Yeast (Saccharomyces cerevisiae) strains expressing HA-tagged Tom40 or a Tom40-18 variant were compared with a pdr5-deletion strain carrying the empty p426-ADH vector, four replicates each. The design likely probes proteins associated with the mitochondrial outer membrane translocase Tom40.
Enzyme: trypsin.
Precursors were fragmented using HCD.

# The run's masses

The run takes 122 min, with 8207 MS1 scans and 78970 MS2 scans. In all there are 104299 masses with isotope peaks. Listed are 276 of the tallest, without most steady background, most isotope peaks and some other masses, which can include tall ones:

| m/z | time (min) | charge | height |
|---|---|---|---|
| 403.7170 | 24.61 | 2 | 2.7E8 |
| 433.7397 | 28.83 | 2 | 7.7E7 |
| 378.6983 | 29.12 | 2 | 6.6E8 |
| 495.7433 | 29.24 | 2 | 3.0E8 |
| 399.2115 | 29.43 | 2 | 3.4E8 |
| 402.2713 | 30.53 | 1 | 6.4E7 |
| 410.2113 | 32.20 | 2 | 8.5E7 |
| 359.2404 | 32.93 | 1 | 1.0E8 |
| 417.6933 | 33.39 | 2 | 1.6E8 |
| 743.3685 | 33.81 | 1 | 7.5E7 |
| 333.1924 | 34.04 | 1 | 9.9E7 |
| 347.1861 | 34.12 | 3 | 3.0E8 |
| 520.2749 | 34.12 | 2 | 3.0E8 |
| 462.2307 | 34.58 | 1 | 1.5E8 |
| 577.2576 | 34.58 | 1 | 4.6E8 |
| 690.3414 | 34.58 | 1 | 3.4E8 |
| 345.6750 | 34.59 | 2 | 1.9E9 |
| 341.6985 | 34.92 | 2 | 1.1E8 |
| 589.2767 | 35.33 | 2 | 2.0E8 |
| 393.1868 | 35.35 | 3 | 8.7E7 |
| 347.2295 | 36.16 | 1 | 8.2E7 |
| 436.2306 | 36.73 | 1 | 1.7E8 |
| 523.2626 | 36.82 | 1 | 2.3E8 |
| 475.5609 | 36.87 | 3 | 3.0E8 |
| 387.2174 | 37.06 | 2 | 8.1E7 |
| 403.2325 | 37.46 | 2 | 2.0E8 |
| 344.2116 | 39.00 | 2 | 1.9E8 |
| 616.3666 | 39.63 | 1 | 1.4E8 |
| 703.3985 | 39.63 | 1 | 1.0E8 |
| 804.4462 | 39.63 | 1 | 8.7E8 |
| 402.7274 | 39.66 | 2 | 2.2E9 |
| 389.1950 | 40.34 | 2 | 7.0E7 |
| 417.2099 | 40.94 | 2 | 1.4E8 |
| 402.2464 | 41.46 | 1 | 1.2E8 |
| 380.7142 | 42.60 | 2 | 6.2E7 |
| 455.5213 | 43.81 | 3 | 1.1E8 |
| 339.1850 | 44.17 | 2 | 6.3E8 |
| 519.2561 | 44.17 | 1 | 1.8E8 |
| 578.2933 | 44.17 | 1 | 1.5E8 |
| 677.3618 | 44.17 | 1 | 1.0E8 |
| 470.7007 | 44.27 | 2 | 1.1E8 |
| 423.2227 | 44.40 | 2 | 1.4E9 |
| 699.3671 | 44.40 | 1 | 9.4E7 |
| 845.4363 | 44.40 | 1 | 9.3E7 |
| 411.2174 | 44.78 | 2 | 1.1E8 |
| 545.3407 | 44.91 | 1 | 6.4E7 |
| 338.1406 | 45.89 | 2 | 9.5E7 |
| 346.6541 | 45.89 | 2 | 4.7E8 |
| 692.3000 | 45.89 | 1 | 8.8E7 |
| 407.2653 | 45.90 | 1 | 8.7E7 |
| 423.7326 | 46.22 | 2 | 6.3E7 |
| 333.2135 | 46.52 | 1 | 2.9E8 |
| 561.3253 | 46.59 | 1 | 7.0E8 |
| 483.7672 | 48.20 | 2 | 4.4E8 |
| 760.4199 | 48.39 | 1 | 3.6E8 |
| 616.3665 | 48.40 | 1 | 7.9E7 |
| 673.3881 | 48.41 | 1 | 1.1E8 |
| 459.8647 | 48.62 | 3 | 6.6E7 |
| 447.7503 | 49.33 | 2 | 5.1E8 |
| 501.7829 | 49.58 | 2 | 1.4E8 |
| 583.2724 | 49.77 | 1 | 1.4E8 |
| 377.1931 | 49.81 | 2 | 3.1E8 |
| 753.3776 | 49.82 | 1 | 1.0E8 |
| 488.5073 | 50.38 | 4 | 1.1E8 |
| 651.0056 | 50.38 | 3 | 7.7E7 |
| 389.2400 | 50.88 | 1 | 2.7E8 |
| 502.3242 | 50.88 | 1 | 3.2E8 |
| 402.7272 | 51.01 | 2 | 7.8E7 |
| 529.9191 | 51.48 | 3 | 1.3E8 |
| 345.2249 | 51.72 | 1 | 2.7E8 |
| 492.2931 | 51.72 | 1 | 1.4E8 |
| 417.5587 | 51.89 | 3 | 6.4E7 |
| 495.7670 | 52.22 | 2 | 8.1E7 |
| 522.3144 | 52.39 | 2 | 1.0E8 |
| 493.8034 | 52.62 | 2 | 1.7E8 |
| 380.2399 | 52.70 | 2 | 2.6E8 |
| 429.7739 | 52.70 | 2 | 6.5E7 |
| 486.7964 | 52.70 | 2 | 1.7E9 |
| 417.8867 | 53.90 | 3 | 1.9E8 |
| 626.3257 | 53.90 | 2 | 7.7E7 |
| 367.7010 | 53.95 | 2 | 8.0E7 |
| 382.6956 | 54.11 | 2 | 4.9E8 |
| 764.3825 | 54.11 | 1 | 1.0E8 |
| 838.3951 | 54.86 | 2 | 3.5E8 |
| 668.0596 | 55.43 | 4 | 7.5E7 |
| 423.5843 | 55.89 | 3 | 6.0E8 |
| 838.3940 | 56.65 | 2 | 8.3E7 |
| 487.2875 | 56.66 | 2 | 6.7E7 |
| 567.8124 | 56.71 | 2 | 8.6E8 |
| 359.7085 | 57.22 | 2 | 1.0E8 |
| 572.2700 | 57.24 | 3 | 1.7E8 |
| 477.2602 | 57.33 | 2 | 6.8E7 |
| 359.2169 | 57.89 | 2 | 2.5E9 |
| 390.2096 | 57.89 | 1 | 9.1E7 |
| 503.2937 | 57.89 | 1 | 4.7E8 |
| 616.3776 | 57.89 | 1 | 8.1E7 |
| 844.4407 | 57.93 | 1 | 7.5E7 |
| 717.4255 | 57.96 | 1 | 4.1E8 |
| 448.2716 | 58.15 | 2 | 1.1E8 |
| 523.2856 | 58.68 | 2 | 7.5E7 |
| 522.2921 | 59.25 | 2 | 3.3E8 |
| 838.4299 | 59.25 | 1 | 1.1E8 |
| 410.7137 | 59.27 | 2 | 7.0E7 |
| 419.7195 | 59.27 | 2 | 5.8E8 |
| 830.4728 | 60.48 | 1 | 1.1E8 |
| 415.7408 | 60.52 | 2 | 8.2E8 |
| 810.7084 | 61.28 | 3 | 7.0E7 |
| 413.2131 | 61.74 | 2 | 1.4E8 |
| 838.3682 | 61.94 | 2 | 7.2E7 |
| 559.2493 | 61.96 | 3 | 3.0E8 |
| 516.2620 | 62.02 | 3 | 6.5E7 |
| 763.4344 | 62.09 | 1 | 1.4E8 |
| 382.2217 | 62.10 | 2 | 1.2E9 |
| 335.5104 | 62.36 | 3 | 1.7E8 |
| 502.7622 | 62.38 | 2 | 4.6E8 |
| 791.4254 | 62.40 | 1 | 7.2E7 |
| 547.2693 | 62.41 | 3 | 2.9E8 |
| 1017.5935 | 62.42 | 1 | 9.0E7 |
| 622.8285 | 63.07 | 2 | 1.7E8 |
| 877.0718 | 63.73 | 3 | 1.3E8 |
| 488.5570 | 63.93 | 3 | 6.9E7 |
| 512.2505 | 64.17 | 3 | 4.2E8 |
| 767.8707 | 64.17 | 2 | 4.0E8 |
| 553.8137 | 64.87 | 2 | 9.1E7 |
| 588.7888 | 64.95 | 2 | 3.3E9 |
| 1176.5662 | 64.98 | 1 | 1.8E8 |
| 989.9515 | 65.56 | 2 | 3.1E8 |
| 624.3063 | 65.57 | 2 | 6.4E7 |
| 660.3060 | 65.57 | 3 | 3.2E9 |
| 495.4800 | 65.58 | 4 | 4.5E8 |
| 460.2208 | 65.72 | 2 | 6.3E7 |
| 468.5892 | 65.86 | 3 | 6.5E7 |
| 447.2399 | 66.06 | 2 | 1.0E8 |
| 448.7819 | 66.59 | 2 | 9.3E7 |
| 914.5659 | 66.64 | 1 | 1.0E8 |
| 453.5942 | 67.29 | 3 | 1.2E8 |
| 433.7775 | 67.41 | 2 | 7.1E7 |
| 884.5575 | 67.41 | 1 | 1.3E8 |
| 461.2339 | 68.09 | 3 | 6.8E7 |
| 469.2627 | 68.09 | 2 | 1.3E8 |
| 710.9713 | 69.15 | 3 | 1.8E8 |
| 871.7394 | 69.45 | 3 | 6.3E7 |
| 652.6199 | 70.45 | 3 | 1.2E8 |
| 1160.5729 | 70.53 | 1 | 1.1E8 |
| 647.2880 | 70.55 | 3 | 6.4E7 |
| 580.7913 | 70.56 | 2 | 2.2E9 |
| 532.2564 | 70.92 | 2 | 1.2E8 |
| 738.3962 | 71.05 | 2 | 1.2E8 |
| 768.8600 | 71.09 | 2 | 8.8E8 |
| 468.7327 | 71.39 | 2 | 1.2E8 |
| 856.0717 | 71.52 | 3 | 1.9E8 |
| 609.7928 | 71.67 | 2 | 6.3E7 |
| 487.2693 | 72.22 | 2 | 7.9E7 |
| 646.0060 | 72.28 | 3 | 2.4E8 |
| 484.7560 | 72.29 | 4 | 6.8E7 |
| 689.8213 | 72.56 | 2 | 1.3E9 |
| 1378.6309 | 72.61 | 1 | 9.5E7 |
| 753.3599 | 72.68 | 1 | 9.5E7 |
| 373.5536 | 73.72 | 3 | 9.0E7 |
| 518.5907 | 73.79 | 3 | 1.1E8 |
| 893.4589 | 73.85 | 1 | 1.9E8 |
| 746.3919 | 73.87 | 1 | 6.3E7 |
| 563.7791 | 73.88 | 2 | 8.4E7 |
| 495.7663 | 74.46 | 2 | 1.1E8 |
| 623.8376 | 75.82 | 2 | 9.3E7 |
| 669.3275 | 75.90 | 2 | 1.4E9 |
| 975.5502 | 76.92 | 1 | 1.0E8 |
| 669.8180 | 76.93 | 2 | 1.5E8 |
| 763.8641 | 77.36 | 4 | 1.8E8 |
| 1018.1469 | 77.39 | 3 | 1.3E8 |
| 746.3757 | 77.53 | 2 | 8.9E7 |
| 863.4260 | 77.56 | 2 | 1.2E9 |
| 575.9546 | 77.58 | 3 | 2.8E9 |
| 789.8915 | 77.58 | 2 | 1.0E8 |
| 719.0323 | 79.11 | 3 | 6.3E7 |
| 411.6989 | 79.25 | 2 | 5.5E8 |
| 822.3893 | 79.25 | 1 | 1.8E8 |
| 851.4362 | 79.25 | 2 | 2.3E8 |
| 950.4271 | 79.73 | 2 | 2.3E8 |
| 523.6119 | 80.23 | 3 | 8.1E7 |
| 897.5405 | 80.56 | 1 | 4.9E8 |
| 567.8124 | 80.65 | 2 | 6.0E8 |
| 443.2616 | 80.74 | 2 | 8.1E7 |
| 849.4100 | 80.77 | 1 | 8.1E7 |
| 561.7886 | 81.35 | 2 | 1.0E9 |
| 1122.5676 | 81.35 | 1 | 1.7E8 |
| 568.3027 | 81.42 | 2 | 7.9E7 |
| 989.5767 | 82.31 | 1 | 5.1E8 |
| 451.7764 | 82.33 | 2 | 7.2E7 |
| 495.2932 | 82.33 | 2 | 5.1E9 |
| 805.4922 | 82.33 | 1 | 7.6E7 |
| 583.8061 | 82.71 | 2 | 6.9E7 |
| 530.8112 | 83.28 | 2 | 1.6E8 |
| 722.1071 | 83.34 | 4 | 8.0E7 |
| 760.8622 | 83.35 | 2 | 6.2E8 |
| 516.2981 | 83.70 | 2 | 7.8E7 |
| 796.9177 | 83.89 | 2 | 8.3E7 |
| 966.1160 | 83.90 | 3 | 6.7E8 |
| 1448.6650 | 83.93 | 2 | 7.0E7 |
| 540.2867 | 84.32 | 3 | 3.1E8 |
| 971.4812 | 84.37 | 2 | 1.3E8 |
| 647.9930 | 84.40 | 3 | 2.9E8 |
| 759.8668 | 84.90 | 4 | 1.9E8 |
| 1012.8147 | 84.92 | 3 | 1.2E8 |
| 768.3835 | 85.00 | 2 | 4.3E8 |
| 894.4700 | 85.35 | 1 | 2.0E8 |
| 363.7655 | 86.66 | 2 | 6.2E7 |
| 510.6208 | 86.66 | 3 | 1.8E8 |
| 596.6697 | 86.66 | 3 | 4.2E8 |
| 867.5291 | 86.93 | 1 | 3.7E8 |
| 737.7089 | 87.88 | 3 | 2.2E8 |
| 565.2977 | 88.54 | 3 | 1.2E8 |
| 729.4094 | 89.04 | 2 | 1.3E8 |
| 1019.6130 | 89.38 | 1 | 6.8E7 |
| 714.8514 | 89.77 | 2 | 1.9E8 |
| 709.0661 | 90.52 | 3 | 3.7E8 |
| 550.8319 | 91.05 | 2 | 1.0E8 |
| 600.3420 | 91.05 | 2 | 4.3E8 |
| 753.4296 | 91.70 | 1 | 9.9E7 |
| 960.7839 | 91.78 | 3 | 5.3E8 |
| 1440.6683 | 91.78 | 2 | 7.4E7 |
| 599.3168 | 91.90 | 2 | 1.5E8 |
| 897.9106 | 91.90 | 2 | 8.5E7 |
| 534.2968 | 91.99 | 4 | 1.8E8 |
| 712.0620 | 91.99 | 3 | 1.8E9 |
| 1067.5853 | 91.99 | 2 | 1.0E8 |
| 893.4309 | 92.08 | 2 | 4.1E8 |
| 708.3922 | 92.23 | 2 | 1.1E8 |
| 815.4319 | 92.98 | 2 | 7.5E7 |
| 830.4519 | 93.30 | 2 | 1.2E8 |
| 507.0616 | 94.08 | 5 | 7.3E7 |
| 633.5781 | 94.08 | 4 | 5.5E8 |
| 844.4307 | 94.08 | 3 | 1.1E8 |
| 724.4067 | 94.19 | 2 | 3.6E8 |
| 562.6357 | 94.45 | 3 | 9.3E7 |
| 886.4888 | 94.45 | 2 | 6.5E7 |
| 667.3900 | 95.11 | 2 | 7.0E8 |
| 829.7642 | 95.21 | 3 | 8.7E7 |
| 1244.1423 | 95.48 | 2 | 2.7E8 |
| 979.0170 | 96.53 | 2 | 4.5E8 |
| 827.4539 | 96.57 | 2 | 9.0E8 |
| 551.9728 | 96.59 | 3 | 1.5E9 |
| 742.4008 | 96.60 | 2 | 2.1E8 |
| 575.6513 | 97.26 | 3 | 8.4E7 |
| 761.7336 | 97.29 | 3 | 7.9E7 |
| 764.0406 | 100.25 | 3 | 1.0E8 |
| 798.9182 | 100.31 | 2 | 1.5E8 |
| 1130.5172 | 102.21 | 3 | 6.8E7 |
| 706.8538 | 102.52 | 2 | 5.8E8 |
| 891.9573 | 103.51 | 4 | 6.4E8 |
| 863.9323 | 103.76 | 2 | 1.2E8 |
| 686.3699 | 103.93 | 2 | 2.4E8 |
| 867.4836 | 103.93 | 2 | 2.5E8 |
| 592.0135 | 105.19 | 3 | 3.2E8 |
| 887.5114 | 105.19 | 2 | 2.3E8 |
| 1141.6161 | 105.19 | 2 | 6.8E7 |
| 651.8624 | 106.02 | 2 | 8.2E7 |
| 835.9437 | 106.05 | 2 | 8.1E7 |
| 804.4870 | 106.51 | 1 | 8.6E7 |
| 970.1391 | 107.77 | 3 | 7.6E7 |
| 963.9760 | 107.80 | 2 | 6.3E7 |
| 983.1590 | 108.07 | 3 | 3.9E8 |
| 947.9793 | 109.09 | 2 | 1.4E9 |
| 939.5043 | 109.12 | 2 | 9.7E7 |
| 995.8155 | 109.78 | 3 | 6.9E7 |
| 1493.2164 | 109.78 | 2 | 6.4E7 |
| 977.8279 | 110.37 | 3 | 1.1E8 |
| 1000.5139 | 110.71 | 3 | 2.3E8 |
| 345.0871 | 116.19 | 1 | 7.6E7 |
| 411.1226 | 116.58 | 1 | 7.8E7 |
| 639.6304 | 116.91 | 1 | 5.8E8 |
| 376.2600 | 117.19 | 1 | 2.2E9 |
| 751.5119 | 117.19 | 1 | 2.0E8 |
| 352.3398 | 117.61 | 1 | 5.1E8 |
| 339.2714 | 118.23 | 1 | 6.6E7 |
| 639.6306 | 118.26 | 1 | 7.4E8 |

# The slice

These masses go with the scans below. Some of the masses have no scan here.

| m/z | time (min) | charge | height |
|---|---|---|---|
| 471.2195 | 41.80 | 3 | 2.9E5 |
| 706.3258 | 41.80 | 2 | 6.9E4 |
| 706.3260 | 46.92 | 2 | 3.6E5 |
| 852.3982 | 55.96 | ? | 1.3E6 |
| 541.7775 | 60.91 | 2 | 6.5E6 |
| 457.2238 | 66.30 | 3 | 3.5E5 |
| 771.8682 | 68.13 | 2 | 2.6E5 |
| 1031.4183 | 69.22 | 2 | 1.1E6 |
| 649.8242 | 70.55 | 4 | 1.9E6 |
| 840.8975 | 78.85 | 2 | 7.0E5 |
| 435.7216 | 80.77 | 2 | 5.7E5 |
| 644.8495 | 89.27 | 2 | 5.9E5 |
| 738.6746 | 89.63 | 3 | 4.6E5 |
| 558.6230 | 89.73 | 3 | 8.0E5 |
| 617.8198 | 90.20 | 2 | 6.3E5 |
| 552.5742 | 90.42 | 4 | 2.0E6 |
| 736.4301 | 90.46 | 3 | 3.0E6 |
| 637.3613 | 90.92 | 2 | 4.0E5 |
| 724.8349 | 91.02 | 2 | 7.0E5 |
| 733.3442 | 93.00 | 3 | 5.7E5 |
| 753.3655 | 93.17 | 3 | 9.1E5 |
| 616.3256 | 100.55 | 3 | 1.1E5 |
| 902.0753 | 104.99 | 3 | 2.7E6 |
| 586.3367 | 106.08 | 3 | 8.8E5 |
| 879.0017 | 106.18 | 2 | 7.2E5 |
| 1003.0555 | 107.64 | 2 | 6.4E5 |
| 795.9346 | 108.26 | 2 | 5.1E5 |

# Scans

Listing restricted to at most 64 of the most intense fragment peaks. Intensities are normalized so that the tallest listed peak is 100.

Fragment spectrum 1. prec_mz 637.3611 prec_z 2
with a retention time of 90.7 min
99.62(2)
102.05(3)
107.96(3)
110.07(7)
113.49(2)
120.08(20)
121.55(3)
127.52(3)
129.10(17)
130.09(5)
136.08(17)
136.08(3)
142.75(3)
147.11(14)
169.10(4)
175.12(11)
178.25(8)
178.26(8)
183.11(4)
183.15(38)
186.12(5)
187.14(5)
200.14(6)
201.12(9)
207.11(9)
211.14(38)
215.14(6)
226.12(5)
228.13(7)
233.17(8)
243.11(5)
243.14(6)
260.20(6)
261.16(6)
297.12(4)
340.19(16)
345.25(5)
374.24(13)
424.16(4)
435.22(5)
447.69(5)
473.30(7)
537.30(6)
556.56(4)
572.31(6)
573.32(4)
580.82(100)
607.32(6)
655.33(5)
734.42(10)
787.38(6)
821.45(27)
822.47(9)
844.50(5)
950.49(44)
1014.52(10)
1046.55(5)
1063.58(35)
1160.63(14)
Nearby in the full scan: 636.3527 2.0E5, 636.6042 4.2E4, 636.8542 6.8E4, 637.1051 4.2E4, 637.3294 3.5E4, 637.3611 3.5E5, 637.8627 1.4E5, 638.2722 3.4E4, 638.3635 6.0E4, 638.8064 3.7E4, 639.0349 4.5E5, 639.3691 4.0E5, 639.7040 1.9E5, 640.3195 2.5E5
Peptide call: IPLESNFVNLK - 99%
Peak identities:
580.82 y(10)++
950.49 y(8)+
211.14 b(2)+
183.15 a(2)+
1063.58 y(9)+
821.45 y(7)+
120.08 immonium F
129.10 y(1)-H2O+
340.19 internal-PLE
1160.63 y(10)+
147.11 y(1)+
374.24 y(3)+
734.42 y(6)+
1014.52 b(9)+
228.13 internal-NL
473.30 y(4)+
260.20 y(2)+
200.14 internal-NL-CO
572.31 y(10)-NH3++
215.14 internal-LE-CO
243.14 internal-LE
130.09 y(1)-NH3+
1046.55 y(9)-NH3+
102.05 immonium E

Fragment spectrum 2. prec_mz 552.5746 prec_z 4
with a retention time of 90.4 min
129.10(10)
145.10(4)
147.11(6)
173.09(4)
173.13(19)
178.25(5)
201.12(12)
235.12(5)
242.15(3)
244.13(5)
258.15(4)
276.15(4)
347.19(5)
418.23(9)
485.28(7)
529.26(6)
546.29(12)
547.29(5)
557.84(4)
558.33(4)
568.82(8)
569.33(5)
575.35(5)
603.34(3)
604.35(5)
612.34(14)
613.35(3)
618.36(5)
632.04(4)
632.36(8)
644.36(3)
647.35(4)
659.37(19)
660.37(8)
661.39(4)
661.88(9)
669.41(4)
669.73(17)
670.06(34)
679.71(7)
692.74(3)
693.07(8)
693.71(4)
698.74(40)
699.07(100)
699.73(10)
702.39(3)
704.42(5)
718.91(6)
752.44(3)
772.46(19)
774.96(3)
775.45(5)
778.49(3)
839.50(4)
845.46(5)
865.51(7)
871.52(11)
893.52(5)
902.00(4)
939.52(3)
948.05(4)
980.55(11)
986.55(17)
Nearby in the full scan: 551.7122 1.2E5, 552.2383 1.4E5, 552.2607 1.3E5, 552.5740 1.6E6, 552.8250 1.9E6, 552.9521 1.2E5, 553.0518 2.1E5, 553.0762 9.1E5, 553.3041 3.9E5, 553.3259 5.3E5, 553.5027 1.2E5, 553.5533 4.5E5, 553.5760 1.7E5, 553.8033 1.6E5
Peptide call: ISLQRPLGLDKDVLLQAAEK - 99%
Peak identities:
698.74 y(19)+++
670.06 y(18)+++ M+1
173.13 a(2)+
659.37 y(6)+
772.46 y(7)+
669.73 y(18)+++
986.55 y(9)+
546.29 y(5)+
201.12 b(2)+
871.52 y(8)+
129.10 y(1)-H2O+
418.23 y(4)+
660.37 b(12)-NH3++
485.28 internal-SLQR
865.51 b(8)+
529.26 y(5)-NH3+
147.11 y(1)+
347.19 y(3)+
258.15 y(2)-H2O+
276.15 y(2)+
632.04 y(17)+++
774.96 b(14)++

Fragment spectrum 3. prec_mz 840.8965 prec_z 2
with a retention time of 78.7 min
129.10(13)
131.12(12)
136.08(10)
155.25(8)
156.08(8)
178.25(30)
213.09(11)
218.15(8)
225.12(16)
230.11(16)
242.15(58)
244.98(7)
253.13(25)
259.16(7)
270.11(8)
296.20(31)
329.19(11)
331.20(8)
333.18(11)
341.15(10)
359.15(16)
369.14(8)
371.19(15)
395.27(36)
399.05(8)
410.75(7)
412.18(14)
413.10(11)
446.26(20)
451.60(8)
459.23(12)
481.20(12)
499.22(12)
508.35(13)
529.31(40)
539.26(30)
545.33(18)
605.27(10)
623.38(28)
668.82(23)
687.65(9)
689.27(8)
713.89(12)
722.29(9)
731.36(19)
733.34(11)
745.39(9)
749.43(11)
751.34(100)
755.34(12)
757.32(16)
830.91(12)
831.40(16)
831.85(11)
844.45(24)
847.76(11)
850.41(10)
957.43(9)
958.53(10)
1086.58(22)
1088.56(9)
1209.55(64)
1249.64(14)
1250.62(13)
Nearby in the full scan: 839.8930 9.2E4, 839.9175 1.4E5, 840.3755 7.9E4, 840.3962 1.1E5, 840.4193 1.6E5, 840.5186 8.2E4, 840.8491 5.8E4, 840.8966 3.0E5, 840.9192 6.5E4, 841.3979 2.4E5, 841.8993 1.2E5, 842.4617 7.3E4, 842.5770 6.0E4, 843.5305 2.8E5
Peptide call: LQETPDFVPDGQTPH - 99%
Peak identities:
751.34 y(7)+
1209.55 y(11)+
242.15 b(2)+
539.26 y(5)+
253.13 y(2)+
831.40 b(7)+
225.12 b(2)-NH3+
359.15 internal-QET
371.19 b(3)+
499.22 internal-PDGQT
459.23 internal-PDFV
850.41 y(8)+
341.15 internal-QET-H2O
270.11 internal-PDG
156.08 y(1)+

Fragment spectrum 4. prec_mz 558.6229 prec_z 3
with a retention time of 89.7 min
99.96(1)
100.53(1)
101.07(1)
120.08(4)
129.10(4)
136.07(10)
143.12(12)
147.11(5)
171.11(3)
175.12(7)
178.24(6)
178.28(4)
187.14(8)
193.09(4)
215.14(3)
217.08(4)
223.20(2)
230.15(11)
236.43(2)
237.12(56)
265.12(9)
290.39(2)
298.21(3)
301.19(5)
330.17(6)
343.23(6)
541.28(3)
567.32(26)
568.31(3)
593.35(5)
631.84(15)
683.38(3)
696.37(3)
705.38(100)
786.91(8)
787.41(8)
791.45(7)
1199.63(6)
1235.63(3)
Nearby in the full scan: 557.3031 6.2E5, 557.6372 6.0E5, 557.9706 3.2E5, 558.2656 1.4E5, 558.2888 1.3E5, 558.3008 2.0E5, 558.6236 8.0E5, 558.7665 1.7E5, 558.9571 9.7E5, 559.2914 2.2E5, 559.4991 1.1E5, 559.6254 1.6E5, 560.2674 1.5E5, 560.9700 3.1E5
Peptide call: TYFEWRPTPAIHR - 99%
Peak identities:
705.38 y(11)++
237.12 a(2)+
567.32 y(9)++
631.84 y(10)++
136.07 immonium Y
265.12 b(2)+
787.41 y(12)++ M+1
786.91 y(12)++
791.45 y(7)+
175.12 y(1)+
593.35 y(5)+
120.08 immonium F
541.28 internal-WRPT
696.37 y(11)-H2O++

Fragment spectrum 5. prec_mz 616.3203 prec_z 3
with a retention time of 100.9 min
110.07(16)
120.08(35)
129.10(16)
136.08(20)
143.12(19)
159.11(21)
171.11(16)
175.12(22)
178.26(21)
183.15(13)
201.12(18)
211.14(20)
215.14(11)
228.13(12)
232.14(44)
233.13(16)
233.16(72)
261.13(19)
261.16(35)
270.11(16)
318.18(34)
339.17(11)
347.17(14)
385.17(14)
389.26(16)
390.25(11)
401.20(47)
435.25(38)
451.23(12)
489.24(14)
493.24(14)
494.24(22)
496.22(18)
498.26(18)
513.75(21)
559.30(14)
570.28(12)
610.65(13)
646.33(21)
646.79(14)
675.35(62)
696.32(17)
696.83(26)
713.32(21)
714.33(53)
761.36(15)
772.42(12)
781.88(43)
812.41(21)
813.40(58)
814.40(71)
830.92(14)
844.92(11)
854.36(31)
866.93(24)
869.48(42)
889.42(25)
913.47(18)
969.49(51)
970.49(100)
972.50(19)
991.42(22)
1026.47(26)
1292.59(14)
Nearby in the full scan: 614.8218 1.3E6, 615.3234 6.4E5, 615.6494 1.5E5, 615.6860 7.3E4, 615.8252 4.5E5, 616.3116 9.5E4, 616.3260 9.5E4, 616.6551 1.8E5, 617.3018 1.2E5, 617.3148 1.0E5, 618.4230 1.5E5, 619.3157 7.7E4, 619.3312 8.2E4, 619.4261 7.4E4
Peptide call: LGLGLVGMLHSYDGEQR selected as M+2 - 75% / other - 25%
Peak identities:
854.36 y(7)+
991.42 y(8)+
175.12 y(1)+
136.08 immonium Y
143.12 a(2)+
496.22 y(8)++
696.32 y(12)++
110.07 immonium H
171.11 b(2)+
646.79 y(11)++
1292.59 y(11)+
489.24 y(4)+

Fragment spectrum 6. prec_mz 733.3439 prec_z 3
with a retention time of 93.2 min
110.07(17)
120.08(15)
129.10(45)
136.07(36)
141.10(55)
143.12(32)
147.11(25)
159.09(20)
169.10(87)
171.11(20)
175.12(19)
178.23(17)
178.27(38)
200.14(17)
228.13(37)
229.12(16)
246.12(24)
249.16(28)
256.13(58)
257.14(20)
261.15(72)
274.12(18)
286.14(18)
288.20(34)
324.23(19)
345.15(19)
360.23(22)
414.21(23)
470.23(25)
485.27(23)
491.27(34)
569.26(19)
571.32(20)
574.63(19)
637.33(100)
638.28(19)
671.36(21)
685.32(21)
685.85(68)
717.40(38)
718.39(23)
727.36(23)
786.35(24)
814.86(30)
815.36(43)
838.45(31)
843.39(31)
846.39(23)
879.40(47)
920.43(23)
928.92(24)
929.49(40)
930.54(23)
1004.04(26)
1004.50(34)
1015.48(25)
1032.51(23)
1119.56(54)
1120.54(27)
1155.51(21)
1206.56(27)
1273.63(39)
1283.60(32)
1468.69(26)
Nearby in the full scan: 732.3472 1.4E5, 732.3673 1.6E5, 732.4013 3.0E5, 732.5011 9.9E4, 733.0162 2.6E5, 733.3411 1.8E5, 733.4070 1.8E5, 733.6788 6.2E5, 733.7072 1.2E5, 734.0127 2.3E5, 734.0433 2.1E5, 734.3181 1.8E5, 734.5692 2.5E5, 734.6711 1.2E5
Peptide call: PASWASMNAYSGHSFIMVNK - 99%
Peak identities:
169.10 b(2)+
261.15 y(2)+
256.13 b(3)+
141.10 a(2)+
1119.56 y(10)+
129.10 y(1)-H2O+
228.13 a(3)+
136.07 immonium Y
491.27 y(4)+
843.39 y(15)++
838.45 y(7)+
147.11 y(1)+
1015.48 y(18)++
1032.51 y(9)+
360.23 y(3)+
159.09 immonium W
110.07 immonium H
120.08 immonium F

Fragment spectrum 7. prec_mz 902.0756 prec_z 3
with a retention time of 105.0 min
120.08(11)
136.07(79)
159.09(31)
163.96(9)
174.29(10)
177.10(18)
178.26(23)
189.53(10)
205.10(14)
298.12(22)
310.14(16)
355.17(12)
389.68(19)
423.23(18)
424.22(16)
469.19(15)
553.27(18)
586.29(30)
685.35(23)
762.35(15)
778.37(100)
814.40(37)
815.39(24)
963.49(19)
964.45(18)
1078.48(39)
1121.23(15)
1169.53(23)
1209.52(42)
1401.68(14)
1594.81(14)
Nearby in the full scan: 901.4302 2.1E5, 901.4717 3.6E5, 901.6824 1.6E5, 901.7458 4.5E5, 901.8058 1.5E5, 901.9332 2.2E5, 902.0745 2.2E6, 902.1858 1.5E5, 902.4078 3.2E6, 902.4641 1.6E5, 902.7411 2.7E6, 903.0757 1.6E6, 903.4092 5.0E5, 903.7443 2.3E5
Peptide call: GFYPPDIYVEWQMN[+0.9840]GQPQENYK - 70% / GFYPPDIYVEWQMNGQ[+0.9840]PQENYK - 20%
Peak identities for the first candidate:
778.37 y(6)+
136.07 immonium Y
1209.52 y(10)+
1078.48 y(9)+
159.09 immonium W
586.29 internal-PPDIY
685.35 internal-PPDIYV
177.10 a(2)+
424.22 y(3)+
310.14 internal-PPD
120.08 immonium F

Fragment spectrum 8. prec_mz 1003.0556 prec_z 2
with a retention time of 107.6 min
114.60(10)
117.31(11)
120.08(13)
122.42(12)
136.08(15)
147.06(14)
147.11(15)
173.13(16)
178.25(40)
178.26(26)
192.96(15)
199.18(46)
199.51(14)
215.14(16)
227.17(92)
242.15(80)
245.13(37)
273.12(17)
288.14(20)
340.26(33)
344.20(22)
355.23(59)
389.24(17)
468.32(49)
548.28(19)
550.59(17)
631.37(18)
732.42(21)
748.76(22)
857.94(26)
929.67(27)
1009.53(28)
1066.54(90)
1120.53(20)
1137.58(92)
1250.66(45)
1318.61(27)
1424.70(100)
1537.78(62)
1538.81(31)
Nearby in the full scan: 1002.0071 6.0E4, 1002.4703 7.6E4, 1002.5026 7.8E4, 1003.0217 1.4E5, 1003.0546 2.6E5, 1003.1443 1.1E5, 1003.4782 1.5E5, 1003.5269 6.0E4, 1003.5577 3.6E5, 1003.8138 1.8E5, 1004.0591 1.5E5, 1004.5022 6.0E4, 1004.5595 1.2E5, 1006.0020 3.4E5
Peptide call: ILLQLC[+71.0371]LAGNYTLEEIK - 90%
Peak identities:
1424.70 y(12)+
1137.58 y(10)+
227.17 b(2)+
1066.54 y(9)+
242.15 internal-LQ
1537.78 y(13)+
355.23 internal-LLQ
468.32 b(4)+
199.18 a(2)+
1250.66 y(11)+
340.26 b(3)+
1009.53 y(8)+
732.42 y(6)+
288.14 internal-LC[+71.0371]
631.37 y(5)+
389.24 y(3)+
215.14 internal-TL
147.11 y(1)+
136.08 immonium Y

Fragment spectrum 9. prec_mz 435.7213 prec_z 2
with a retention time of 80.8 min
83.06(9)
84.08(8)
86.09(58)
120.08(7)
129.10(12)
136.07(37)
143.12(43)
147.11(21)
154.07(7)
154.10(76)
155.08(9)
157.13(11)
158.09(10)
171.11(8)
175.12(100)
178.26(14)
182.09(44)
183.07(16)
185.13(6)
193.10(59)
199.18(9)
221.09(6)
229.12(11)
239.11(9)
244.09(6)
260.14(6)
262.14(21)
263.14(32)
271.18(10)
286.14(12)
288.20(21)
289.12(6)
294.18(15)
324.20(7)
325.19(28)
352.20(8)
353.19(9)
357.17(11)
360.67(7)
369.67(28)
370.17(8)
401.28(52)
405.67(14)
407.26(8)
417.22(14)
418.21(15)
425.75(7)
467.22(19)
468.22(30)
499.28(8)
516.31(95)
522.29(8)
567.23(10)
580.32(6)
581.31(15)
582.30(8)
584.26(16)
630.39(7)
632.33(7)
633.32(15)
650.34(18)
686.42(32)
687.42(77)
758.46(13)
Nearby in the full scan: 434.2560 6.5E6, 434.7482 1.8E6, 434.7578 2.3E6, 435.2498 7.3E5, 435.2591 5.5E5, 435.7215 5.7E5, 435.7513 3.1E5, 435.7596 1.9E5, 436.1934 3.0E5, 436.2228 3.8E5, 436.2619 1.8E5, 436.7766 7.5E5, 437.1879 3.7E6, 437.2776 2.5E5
Peptide call: GYQDIFK - 80% / other - 20%
Peak identities:
193.10 a(2)+
86.09 immonium L/I
136.07 immonium Y
147.11 y(1)+
650.34 y(5)+
633.32 y(5)-NH3+
294.18 y(2)+
129.10 y(1)-H2O+
522.29 y(4)+
84.08 immonium K-NH3
407.26 y(3)+
120.08 immonium F
632.33 y(5)-H2O+
221.09 b(2)+

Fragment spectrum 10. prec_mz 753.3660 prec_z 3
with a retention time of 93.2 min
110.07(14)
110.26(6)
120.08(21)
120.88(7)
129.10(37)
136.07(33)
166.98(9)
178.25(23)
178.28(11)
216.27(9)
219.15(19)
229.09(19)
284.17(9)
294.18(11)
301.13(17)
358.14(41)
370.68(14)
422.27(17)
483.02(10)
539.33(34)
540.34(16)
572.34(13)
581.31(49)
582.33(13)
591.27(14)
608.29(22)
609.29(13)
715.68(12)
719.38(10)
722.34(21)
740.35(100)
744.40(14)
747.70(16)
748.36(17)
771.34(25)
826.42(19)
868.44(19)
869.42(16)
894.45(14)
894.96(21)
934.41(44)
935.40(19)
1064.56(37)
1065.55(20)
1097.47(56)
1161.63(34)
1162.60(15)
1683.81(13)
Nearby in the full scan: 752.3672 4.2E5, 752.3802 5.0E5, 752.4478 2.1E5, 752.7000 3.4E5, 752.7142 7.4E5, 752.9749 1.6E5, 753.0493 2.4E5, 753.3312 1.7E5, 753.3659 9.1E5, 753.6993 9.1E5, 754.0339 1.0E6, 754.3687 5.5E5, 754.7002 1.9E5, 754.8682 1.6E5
Peptide call: NNEIHYYYPPVKPQGC[+71.0371]HK - 90%
Peak identities:
740.35 y(6)+
1097.47 b(8)+
581.31 y(10)++
934.41 b(7)+
358.14 b(3)+
1064.56 y(9)+
129.10 y(1)-H2O+
1161.63 y(10)+
136.07 immonium Y
771.34 b(6)+
229.09 b(2)+
868.44 y(7)+
301.13 internal-HY
422.27 internal-PPVK
747.70 p-NH3+++
370.68 y(6)++
110.07 immonium H
894.45 y(14)++
294.18 internal-PPV
284.17 y(2)+

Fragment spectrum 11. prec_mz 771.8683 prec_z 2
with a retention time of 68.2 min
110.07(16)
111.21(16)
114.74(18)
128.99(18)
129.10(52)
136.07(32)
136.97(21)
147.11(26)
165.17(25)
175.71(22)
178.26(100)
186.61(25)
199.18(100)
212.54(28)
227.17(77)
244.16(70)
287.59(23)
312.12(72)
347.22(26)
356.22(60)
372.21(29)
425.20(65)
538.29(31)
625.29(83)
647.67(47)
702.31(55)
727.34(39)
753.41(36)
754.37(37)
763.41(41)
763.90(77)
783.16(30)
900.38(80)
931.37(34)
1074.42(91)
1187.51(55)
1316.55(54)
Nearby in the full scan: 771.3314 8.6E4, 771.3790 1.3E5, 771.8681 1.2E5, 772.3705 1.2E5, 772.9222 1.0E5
Peptide call: ILEIC[+71.0371]C[+71.0371]DETHPK - 90%
Peak identities:
199.18 a(2)+
1074.42 y(8)+
900.38 y(7)+
227.17 b(2)+
244.16 y(2)+
356.22 b(3)+
1187.51 y(9)+
1316.55 y(10)+
129.10 y(1)-H2O+
147.11 y(1)+
110.07 immonium H

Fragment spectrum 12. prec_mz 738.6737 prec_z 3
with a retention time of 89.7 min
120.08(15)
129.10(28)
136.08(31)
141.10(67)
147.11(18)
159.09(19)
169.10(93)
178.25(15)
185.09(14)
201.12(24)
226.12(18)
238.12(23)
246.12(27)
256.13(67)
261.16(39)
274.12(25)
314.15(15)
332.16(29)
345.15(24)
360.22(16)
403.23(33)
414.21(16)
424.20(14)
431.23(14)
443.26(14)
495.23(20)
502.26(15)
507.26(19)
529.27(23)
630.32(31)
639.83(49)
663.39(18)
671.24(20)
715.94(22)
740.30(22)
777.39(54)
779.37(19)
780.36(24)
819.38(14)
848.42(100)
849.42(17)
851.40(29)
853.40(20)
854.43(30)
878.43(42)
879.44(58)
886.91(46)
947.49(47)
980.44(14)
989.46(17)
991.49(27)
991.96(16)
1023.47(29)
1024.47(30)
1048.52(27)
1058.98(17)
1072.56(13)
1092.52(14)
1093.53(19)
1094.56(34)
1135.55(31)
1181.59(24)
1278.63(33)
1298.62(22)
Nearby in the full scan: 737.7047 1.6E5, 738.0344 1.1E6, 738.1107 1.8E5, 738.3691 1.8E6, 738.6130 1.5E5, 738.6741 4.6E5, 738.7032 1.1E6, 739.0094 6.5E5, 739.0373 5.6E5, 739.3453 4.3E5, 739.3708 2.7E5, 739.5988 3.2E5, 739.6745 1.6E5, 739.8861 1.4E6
Relative to scan 6, this peptide measures about 15.99 Da heavier. Shared peaks include that scan's b(2)+, b(3)+, y(1)+, y(2)+ and y(3)+. Shifted by that mass, divided by the ion's charge: that scan's y(4)+ to 507.26, y(7)+ to 854.43, y(9)+ to 1048.52, y(10)+ to 1135.55, y(15)++ to 851.40.
Peptide call: PASWASMNAYSGHSFIM[+15.9949]VNK - 99%
Peak identities:
169.10 b(2)+
141.10 a(2)+
256.13 b(3)+
886.91 y(16)++
261.16 y(2)+
1135.55 y(10)+
136.08 immonium Y
854.43 y(7)+
1023.47 y(18)++
851.40 y(15)++
129.10 y(1)-H2O+
1048.52 y(9)+
991.49 y(8)+
345.15 internal-ASW
238.12 b(3)-H2O+
1298.62 y(11)+
495.23 b(5)-H2O+
159.09 immonium W
507.26 y(4)+
147.11 y(1)+
1058.98 y(19)++
360.22 y(3)+
120.08 immonium F
424.20 b(4)-H2O+
443.26 y(4)-CH4SO+

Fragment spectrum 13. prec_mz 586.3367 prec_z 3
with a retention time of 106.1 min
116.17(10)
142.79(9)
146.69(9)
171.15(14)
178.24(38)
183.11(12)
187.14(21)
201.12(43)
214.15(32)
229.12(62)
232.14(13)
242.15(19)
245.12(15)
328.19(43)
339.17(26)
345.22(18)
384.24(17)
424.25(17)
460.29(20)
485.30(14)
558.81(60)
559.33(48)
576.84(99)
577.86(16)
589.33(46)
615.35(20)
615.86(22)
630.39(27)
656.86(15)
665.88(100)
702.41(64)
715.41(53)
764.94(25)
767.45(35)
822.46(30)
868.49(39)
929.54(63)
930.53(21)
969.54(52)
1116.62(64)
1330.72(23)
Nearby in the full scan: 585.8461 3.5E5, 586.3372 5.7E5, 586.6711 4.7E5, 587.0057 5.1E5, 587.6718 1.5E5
Peptide call: IDVVTIFTTHATLLGR - 99%
Peak identities:
665.88 y(12)++
1116.62 y(10)+
229.12 b(2)+
558.81 y(10)++
715.41 y(13)++
969.54 y(9)+
328.19 b(3)+
201.12 a(2)+
868.49 y(8)+
767.45 y(7)+
822.46 y(15)++
630.39 y(6)+
764.94 y(14)++
615.35 y(11)++
345.22 y(3)+
384.24 y(7)++
656.86 y(12)-H2O++
232.14 y(2)+

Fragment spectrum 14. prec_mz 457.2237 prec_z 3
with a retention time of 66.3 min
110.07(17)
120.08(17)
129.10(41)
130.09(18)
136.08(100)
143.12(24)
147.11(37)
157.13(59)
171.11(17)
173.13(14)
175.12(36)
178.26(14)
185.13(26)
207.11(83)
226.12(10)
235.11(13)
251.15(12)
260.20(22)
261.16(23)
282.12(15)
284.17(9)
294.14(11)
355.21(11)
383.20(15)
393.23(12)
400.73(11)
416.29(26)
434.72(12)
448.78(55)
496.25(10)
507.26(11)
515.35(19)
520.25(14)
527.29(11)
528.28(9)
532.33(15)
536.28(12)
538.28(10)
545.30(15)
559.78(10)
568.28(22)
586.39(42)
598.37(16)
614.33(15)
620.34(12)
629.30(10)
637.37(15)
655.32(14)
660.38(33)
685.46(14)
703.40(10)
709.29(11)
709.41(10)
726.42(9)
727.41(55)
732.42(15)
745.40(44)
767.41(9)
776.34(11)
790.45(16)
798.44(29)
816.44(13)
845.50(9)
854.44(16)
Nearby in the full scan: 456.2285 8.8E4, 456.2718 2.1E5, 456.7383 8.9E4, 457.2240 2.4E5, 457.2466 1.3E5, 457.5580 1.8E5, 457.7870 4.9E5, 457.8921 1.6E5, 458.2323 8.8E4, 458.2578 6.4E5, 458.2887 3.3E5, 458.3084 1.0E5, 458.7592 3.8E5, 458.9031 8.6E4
Relative to scan 12, this peptide measures about 844.35 Da lighter. Shared peaks include that scan's y(1)+, y(2)+, y(4)+ and y(7)+.
Peptide call: AYSGHSFIM[+15.9949]VNK - 99%
Peak identities:
136.08 immonium Y
207.11 a(2)+
129.10 y(1)-H2O+
147.11 y(1)+
261.16 y(2)+
568.28 y(10)++
130.09 y(1)-NH3+
110.07 immonium H
120.08 immonium F
790.45 y(7)-CH4SO+
854.44 y(7)+
282.12 internal-SGH
235.11 b(2)+
536.28 y(10)-CH4SO++
620.34 y(5)+
294.14 a(3)+
507.26 y(4)+
496.25 y(8)++
767.41 y(6)+

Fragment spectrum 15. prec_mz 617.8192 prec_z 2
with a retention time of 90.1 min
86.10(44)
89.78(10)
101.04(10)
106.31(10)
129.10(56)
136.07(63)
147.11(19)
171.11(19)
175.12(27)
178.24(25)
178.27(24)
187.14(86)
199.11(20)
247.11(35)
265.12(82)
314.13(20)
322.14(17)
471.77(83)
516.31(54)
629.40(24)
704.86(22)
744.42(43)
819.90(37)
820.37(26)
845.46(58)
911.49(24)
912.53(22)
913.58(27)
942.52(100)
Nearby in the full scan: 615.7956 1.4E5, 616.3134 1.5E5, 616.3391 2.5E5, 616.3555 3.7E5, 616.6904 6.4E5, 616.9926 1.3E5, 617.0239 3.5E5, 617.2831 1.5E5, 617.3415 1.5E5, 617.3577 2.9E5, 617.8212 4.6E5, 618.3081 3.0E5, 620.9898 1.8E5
Peptide call: EYPTDILIDR - 99%
Peak identities:
942.52 y(8)+
471.77 y(8)++
265.12 a(2)+
136.07 immonium Y
845.46 y(7)+
516.31 y(4)+
86.10 immonium L/I
744.42 y(6)+
175.12 y(1)+
629.40 y(5)+
314.13 internal-PTD
199.11 internal-PT
171.11 internal-PT-CO

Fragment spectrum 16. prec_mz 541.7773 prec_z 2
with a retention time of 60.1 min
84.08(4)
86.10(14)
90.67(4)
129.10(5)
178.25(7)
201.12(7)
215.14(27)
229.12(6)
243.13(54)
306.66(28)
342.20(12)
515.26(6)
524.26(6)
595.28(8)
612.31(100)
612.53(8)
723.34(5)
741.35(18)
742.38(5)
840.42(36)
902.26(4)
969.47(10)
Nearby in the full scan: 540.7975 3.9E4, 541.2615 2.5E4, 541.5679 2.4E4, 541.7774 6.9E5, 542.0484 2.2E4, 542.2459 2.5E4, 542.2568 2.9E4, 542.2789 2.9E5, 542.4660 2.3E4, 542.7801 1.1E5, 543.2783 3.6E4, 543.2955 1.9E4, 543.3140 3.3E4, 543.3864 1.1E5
Peptide call: IEVEPPNER - 99%
Peak identities:
612.31 y(5)+
243.13 b(2)+
840.42 y(7)+
306.66 y(5)++
215.14 a(2)+
741.35 y(6)+
86.10 immonium L/I
342.20 b(3)+
969.47 y(8)+
201.12 internal-EV-CO
229.12 internal-EV
515.26 y(4)+
723.34 y(6)-H2O+

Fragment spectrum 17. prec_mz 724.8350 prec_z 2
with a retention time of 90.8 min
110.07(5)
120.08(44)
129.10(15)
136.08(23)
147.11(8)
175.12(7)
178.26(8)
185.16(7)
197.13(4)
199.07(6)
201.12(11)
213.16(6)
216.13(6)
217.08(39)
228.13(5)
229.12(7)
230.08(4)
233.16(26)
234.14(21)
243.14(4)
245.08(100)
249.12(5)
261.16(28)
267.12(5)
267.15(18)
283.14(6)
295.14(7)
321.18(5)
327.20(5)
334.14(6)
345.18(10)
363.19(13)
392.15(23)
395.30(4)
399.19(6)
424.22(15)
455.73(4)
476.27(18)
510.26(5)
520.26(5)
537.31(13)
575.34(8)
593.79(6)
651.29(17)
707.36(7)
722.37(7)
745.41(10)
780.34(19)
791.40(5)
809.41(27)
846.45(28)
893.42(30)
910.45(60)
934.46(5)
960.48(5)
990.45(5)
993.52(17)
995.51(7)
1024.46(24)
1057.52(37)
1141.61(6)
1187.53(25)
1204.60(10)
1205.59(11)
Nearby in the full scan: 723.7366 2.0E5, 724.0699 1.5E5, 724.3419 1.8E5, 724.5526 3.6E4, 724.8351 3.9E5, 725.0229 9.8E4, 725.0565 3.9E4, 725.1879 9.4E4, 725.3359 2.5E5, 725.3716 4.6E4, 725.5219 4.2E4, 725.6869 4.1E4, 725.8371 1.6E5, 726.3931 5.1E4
Peptide call: DEFFTSM[+15.9949]VLESK - 99%
Peak identities:
245.08 b(2)+
910.45 y(8)+
120.08 immonium F
217.08 a(2)+
1057.52 y(9)+
893.42 y(8)-NH3+
846.45 y(8)-CH4SO+
809.41 y(7)+
392.15 b(3)+
234.14 y(2)+
476.27 y(4)+
267.15 internal-FF-CO
993.52 y(9)-CH4SO+
129.10 y(1)-H2O+
363.19 y(3)+
745.41 y(7)-CH4SO+
345.18 y(3)-H2O+
1204.60 y(10)+
575.34 y(5)+
147.11 y(1)+
295.14 internal-FF
722.37 y(6)+
185.16 internal-VL-CO
593.79 y(10)-H2O++
334.14 internal-SM[+15.9949]V
213.16 internal-VL
216.13 y(2)-H2O+
791.40 y(7)-H2O+
520.26 y(9)-H2O++
249.12 internal-FT
455.73 y(8)++
Probable second peptide in the scan: LFYMLESNESSK [z=2] - b(2)+ 261.16, y(3)+ 321.18, b(3)+ 424.22, y(6)+ 651.29, y(7)+ 780.34, y(9)+ 1024.46, y(10)+ 1187.53

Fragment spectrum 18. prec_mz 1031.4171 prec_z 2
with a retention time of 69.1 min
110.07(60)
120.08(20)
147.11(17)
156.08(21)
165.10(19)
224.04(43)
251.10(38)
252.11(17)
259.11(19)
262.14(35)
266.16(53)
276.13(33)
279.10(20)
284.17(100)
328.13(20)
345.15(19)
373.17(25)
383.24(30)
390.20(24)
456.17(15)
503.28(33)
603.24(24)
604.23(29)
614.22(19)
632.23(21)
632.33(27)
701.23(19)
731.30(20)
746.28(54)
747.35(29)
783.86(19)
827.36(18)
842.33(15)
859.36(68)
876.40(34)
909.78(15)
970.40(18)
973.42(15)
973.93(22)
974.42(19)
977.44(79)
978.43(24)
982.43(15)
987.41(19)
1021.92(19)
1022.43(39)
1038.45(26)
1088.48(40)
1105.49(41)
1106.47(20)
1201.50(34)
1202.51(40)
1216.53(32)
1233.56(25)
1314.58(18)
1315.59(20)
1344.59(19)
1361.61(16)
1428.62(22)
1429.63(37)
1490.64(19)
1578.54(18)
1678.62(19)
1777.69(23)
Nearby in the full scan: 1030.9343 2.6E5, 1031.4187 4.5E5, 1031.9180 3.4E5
Peptide call: none found

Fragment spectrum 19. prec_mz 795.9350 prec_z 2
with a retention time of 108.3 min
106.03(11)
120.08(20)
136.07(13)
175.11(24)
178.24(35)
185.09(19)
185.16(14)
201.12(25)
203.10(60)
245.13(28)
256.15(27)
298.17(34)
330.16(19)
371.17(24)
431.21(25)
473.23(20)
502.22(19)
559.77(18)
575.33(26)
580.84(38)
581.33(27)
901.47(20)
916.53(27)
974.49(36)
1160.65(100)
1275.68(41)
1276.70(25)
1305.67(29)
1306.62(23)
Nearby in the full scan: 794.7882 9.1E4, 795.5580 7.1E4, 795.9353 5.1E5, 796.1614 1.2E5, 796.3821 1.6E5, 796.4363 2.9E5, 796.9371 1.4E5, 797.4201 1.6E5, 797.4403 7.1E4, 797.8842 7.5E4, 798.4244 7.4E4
Peptide call: TTIDPFLDLSLDIK - 90%
Peak identities:
1160.65 y(10)+
203.10 b(2)+
1275.68 y(11)+
298.17 b(3)-H2O+
916.53 y(8)+
575.33 y(5)+
431.21 b(4)+
201.12 internal-LS
175.11 a(2)+
473.23 internal-IDPF
120.08 immonium F
185.09 b(2)-H2O+
330.16 internal-TID

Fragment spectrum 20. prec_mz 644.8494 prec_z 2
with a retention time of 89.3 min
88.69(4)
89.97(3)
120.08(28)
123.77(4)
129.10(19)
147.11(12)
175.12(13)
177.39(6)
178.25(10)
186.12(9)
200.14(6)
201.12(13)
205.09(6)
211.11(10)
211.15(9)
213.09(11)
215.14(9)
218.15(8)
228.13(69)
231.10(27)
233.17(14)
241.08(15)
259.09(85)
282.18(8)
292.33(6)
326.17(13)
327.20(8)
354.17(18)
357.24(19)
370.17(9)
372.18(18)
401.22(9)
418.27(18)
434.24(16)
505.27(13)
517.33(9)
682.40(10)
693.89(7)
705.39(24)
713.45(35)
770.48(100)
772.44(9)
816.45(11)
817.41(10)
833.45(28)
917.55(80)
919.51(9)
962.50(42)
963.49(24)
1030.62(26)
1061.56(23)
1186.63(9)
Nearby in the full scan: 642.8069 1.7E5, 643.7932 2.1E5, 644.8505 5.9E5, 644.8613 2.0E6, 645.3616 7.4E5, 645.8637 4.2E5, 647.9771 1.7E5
Peptide call: LNVEQSLAC[+71.0371]LK - 90%
Peak identities:
228.13 b(2)+
962.50 y(8)+
833.45 y(7)+
705.39 y(6)+
1061.56 y(9)+
129.10 y(1)-H2O+
434.24 y(3)+
505.27 y(4)+
147.11 y(1)+
211.11 b(2)-NH3+
327.20 b(3)+
200.14 a(2)+
Probable second peptide in the scan: EEIFGPVVTVAK [z=2] - y(2)+ 218.15, b(2)+ 259.09, y(4)+ 418.27, y(5)+ 517.33, y(7)+ 713.45, y(8)+ 770.48, y(10)+ 1030.62

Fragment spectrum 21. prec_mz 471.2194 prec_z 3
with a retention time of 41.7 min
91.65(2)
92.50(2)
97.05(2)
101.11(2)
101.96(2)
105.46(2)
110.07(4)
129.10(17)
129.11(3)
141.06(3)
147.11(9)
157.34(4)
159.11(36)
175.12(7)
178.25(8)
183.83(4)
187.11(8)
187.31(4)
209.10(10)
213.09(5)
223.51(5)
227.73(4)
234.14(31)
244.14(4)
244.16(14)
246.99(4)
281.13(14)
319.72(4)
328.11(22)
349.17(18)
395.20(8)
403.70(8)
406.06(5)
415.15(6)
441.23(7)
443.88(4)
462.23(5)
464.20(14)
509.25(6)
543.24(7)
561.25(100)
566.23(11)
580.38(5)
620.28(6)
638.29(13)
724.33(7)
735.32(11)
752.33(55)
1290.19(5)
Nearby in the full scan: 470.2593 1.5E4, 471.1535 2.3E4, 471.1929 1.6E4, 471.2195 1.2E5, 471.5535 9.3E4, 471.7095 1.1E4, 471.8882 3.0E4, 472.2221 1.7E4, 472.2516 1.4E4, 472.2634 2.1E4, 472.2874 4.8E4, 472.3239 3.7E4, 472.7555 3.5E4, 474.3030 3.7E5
Peptide call: SVAHNENVPDDSK - 99%
Peak identities:
561.25 y(5)+
752.33 b(7)+
159.11 a(2)+
234.14 y(2)+
328.11 internal-PDD
349.17 y(3)+
129.10 y(1)-H2O+
281.13 y(5)++
464.20 y(4)+
638.29 b(6)+
735.32 b(7)-NH3+
209.10 internal-AH
147.11 y(1)+
187.11 b(2)+
395.20 b(4)+
543.24 y(5)-H2O+
415.15 internal-PDDS
620.28 b(6)-H2O+
509.25 b(5)+
213.09 internal-PD
110.07 immonium H
101.11 immonium K

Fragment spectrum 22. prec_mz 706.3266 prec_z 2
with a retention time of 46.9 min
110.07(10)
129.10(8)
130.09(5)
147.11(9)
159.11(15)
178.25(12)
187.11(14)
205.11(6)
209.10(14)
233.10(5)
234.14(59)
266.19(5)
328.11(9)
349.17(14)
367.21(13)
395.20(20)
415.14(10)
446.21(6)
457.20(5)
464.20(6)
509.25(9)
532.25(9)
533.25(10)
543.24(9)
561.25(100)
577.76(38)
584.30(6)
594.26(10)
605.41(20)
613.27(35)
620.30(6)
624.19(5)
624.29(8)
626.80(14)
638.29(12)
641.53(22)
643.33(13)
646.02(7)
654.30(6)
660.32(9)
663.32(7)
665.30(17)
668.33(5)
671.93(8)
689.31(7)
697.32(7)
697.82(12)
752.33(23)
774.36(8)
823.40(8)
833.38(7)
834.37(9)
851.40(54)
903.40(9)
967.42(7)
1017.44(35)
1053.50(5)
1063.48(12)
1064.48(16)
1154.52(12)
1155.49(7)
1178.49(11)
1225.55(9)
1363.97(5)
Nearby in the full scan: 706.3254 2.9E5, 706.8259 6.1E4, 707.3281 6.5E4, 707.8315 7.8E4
The same neutral mass as scan 21, in a different charge state, but 5 min later. Shared peaks include scan 21's b(5)+, b(6)+, b(7)+, y(1)+, y(2)+, y(3)+, y(4)+ and y(5)+.
Peptide call: SVAHNENVPDDSK - 99%
Peak identities:
561.25 y(5)+
234.14 y(2)+
851.40 b(8)+
577.76 y(10)++
613.27 y(11)++
1017.44 y(9)+
752.33 b(7)+
395.20 b(4)+
159.11 a(2)+
209.10 internal-AH
349.17 y(3)+
187.11 b(2)+
367.21 a(4)+
697.82 p-NH3++
1063.48 b(10)+
638.29 b(6)+
1154.52 y(10)+
1178.49 b(11)+
110.07 immonium H
415.14 internal-PDDS
543.24 y(5)-H2O+
147.11 y(1)+
328.11 internal-PDD
903.40 y(8)+
1225.55 y(11)+
660.32 y(6)+
509.25 b(5)+
532.25 b(10)++
834.37 b(8)-NH3+
823.40 a(8)+
774.36 y(7)+
129.10 y(1)-H2O+
833.38 b(8)-H2O+
697.32 p-H2O++
464.20 y(4)+
654.30 y(12)-NH3++
130.09 y(1)-NH3+
457.20 internal-NENV

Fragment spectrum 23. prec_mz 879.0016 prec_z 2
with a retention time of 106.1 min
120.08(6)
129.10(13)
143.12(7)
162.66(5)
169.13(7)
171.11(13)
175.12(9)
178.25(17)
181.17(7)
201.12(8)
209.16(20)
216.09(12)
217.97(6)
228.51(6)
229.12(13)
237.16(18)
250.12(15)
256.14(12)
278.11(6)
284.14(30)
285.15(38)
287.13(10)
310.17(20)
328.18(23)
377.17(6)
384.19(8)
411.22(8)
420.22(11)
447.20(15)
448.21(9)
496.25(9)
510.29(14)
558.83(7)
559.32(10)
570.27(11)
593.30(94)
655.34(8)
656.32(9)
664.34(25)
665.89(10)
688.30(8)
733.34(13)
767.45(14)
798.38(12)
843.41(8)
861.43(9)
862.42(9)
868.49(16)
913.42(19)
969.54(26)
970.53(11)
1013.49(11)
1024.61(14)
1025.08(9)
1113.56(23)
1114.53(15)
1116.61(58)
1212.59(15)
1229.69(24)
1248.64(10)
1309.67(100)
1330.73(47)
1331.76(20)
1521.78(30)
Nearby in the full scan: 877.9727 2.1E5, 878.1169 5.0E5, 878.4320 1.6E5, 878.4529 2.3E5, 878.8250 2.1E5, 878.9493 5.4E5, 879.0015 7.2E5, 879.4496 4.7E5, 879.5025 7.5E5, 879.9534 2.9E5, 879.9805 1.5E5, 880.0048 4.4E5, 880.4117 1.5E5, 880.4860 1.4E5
Same neutral mass as scan 13, at another charge and at about the same time. Recurring here: that scan's b(2)+, b(3)+, y(7)+, y(8)+, y(9)+ and y(10)+.
Peptide call: IDVVTIFTTHATLLGR - 99%
Peak identities:
1116.61 y(10)+
1330.73 y(12)+
969.54 y(9)+
1229.69 y(11)+
328.18 b(3)+
310.17 b(3)-H2O+
868.49 y(8)+
510.29 b(5)-H2O+
767.45 y(7)+
229.12 b(2)+
175.12 y(1)+
201.12 a(2)+
120.08 immonium F

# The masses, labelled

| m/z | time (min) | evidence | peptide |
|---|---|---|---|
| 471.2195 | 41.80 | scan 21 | SVAHNENVPDDSK |
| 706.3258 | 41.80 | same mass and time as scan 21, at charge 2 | SVAHNENVPDDSK |
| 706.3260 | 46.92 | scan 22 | SVAHNENVPDDSK |
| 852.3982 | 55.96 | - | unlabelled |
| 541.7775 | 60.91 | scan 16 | IEVEPPNER |
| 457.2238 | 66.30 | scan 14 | AYSGHSFIM[+15.9949]VNK |
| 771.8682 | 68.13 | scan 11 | ILEIC[+71.0371]C[+71.0371]DETHPK |
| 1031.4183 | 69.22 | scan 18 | unlabelled |
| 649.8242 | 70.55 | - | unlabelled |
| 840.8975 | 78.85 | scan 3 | LQETPDFVPDGQTPH |
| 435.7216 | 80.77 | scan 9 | GYQDIFK (uncertain) |
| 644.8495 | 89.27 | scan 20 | LNVEQSLAC[+71.0371]LK |
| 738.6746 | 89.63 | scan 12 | PASWASMNAYSGHSFIM[+15.9949]VNK |
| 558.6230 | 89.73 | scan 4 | TYFEWRPTPAIHR |
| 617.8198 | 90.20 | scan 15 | EYPTDILIDR |
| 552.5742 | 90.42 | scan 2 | ISLQRPLGLDKDVLLQAAEK |
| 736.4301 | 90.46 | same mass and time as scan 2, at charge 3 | ISLQRPLGLDKDVLLQAAEK |
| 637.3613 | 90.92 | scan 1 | IPLESNFVNLK |
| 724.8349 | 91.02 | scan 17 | DEFFTSM[+15.9949]VLESK |
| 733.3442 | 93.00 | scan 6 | PASWASMNAYSGHSFIMVNK |
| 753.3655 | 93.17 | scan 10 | NNEIHYYYPPVKPQGC[+71.0371]HK |
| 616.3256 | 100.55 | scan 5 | LGLGLVGMLHSYDGEQR selected as M+2 (uncertain) |
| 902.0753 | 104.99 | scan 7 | GFYPPDIYVEWQMN[+0.9840]GQPQENYK (site uncertain) |
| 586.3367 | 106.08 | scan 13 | IDVVTIFTTHATLLGR |
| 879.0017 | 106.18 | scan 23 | IDVVTIFTTHATLLGR |
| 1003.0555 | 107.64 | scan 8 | ILLQLC[+71.0371]LAGNYTLEEIK |
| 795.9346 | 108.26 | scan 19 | TTIDPFLDLSLDIK |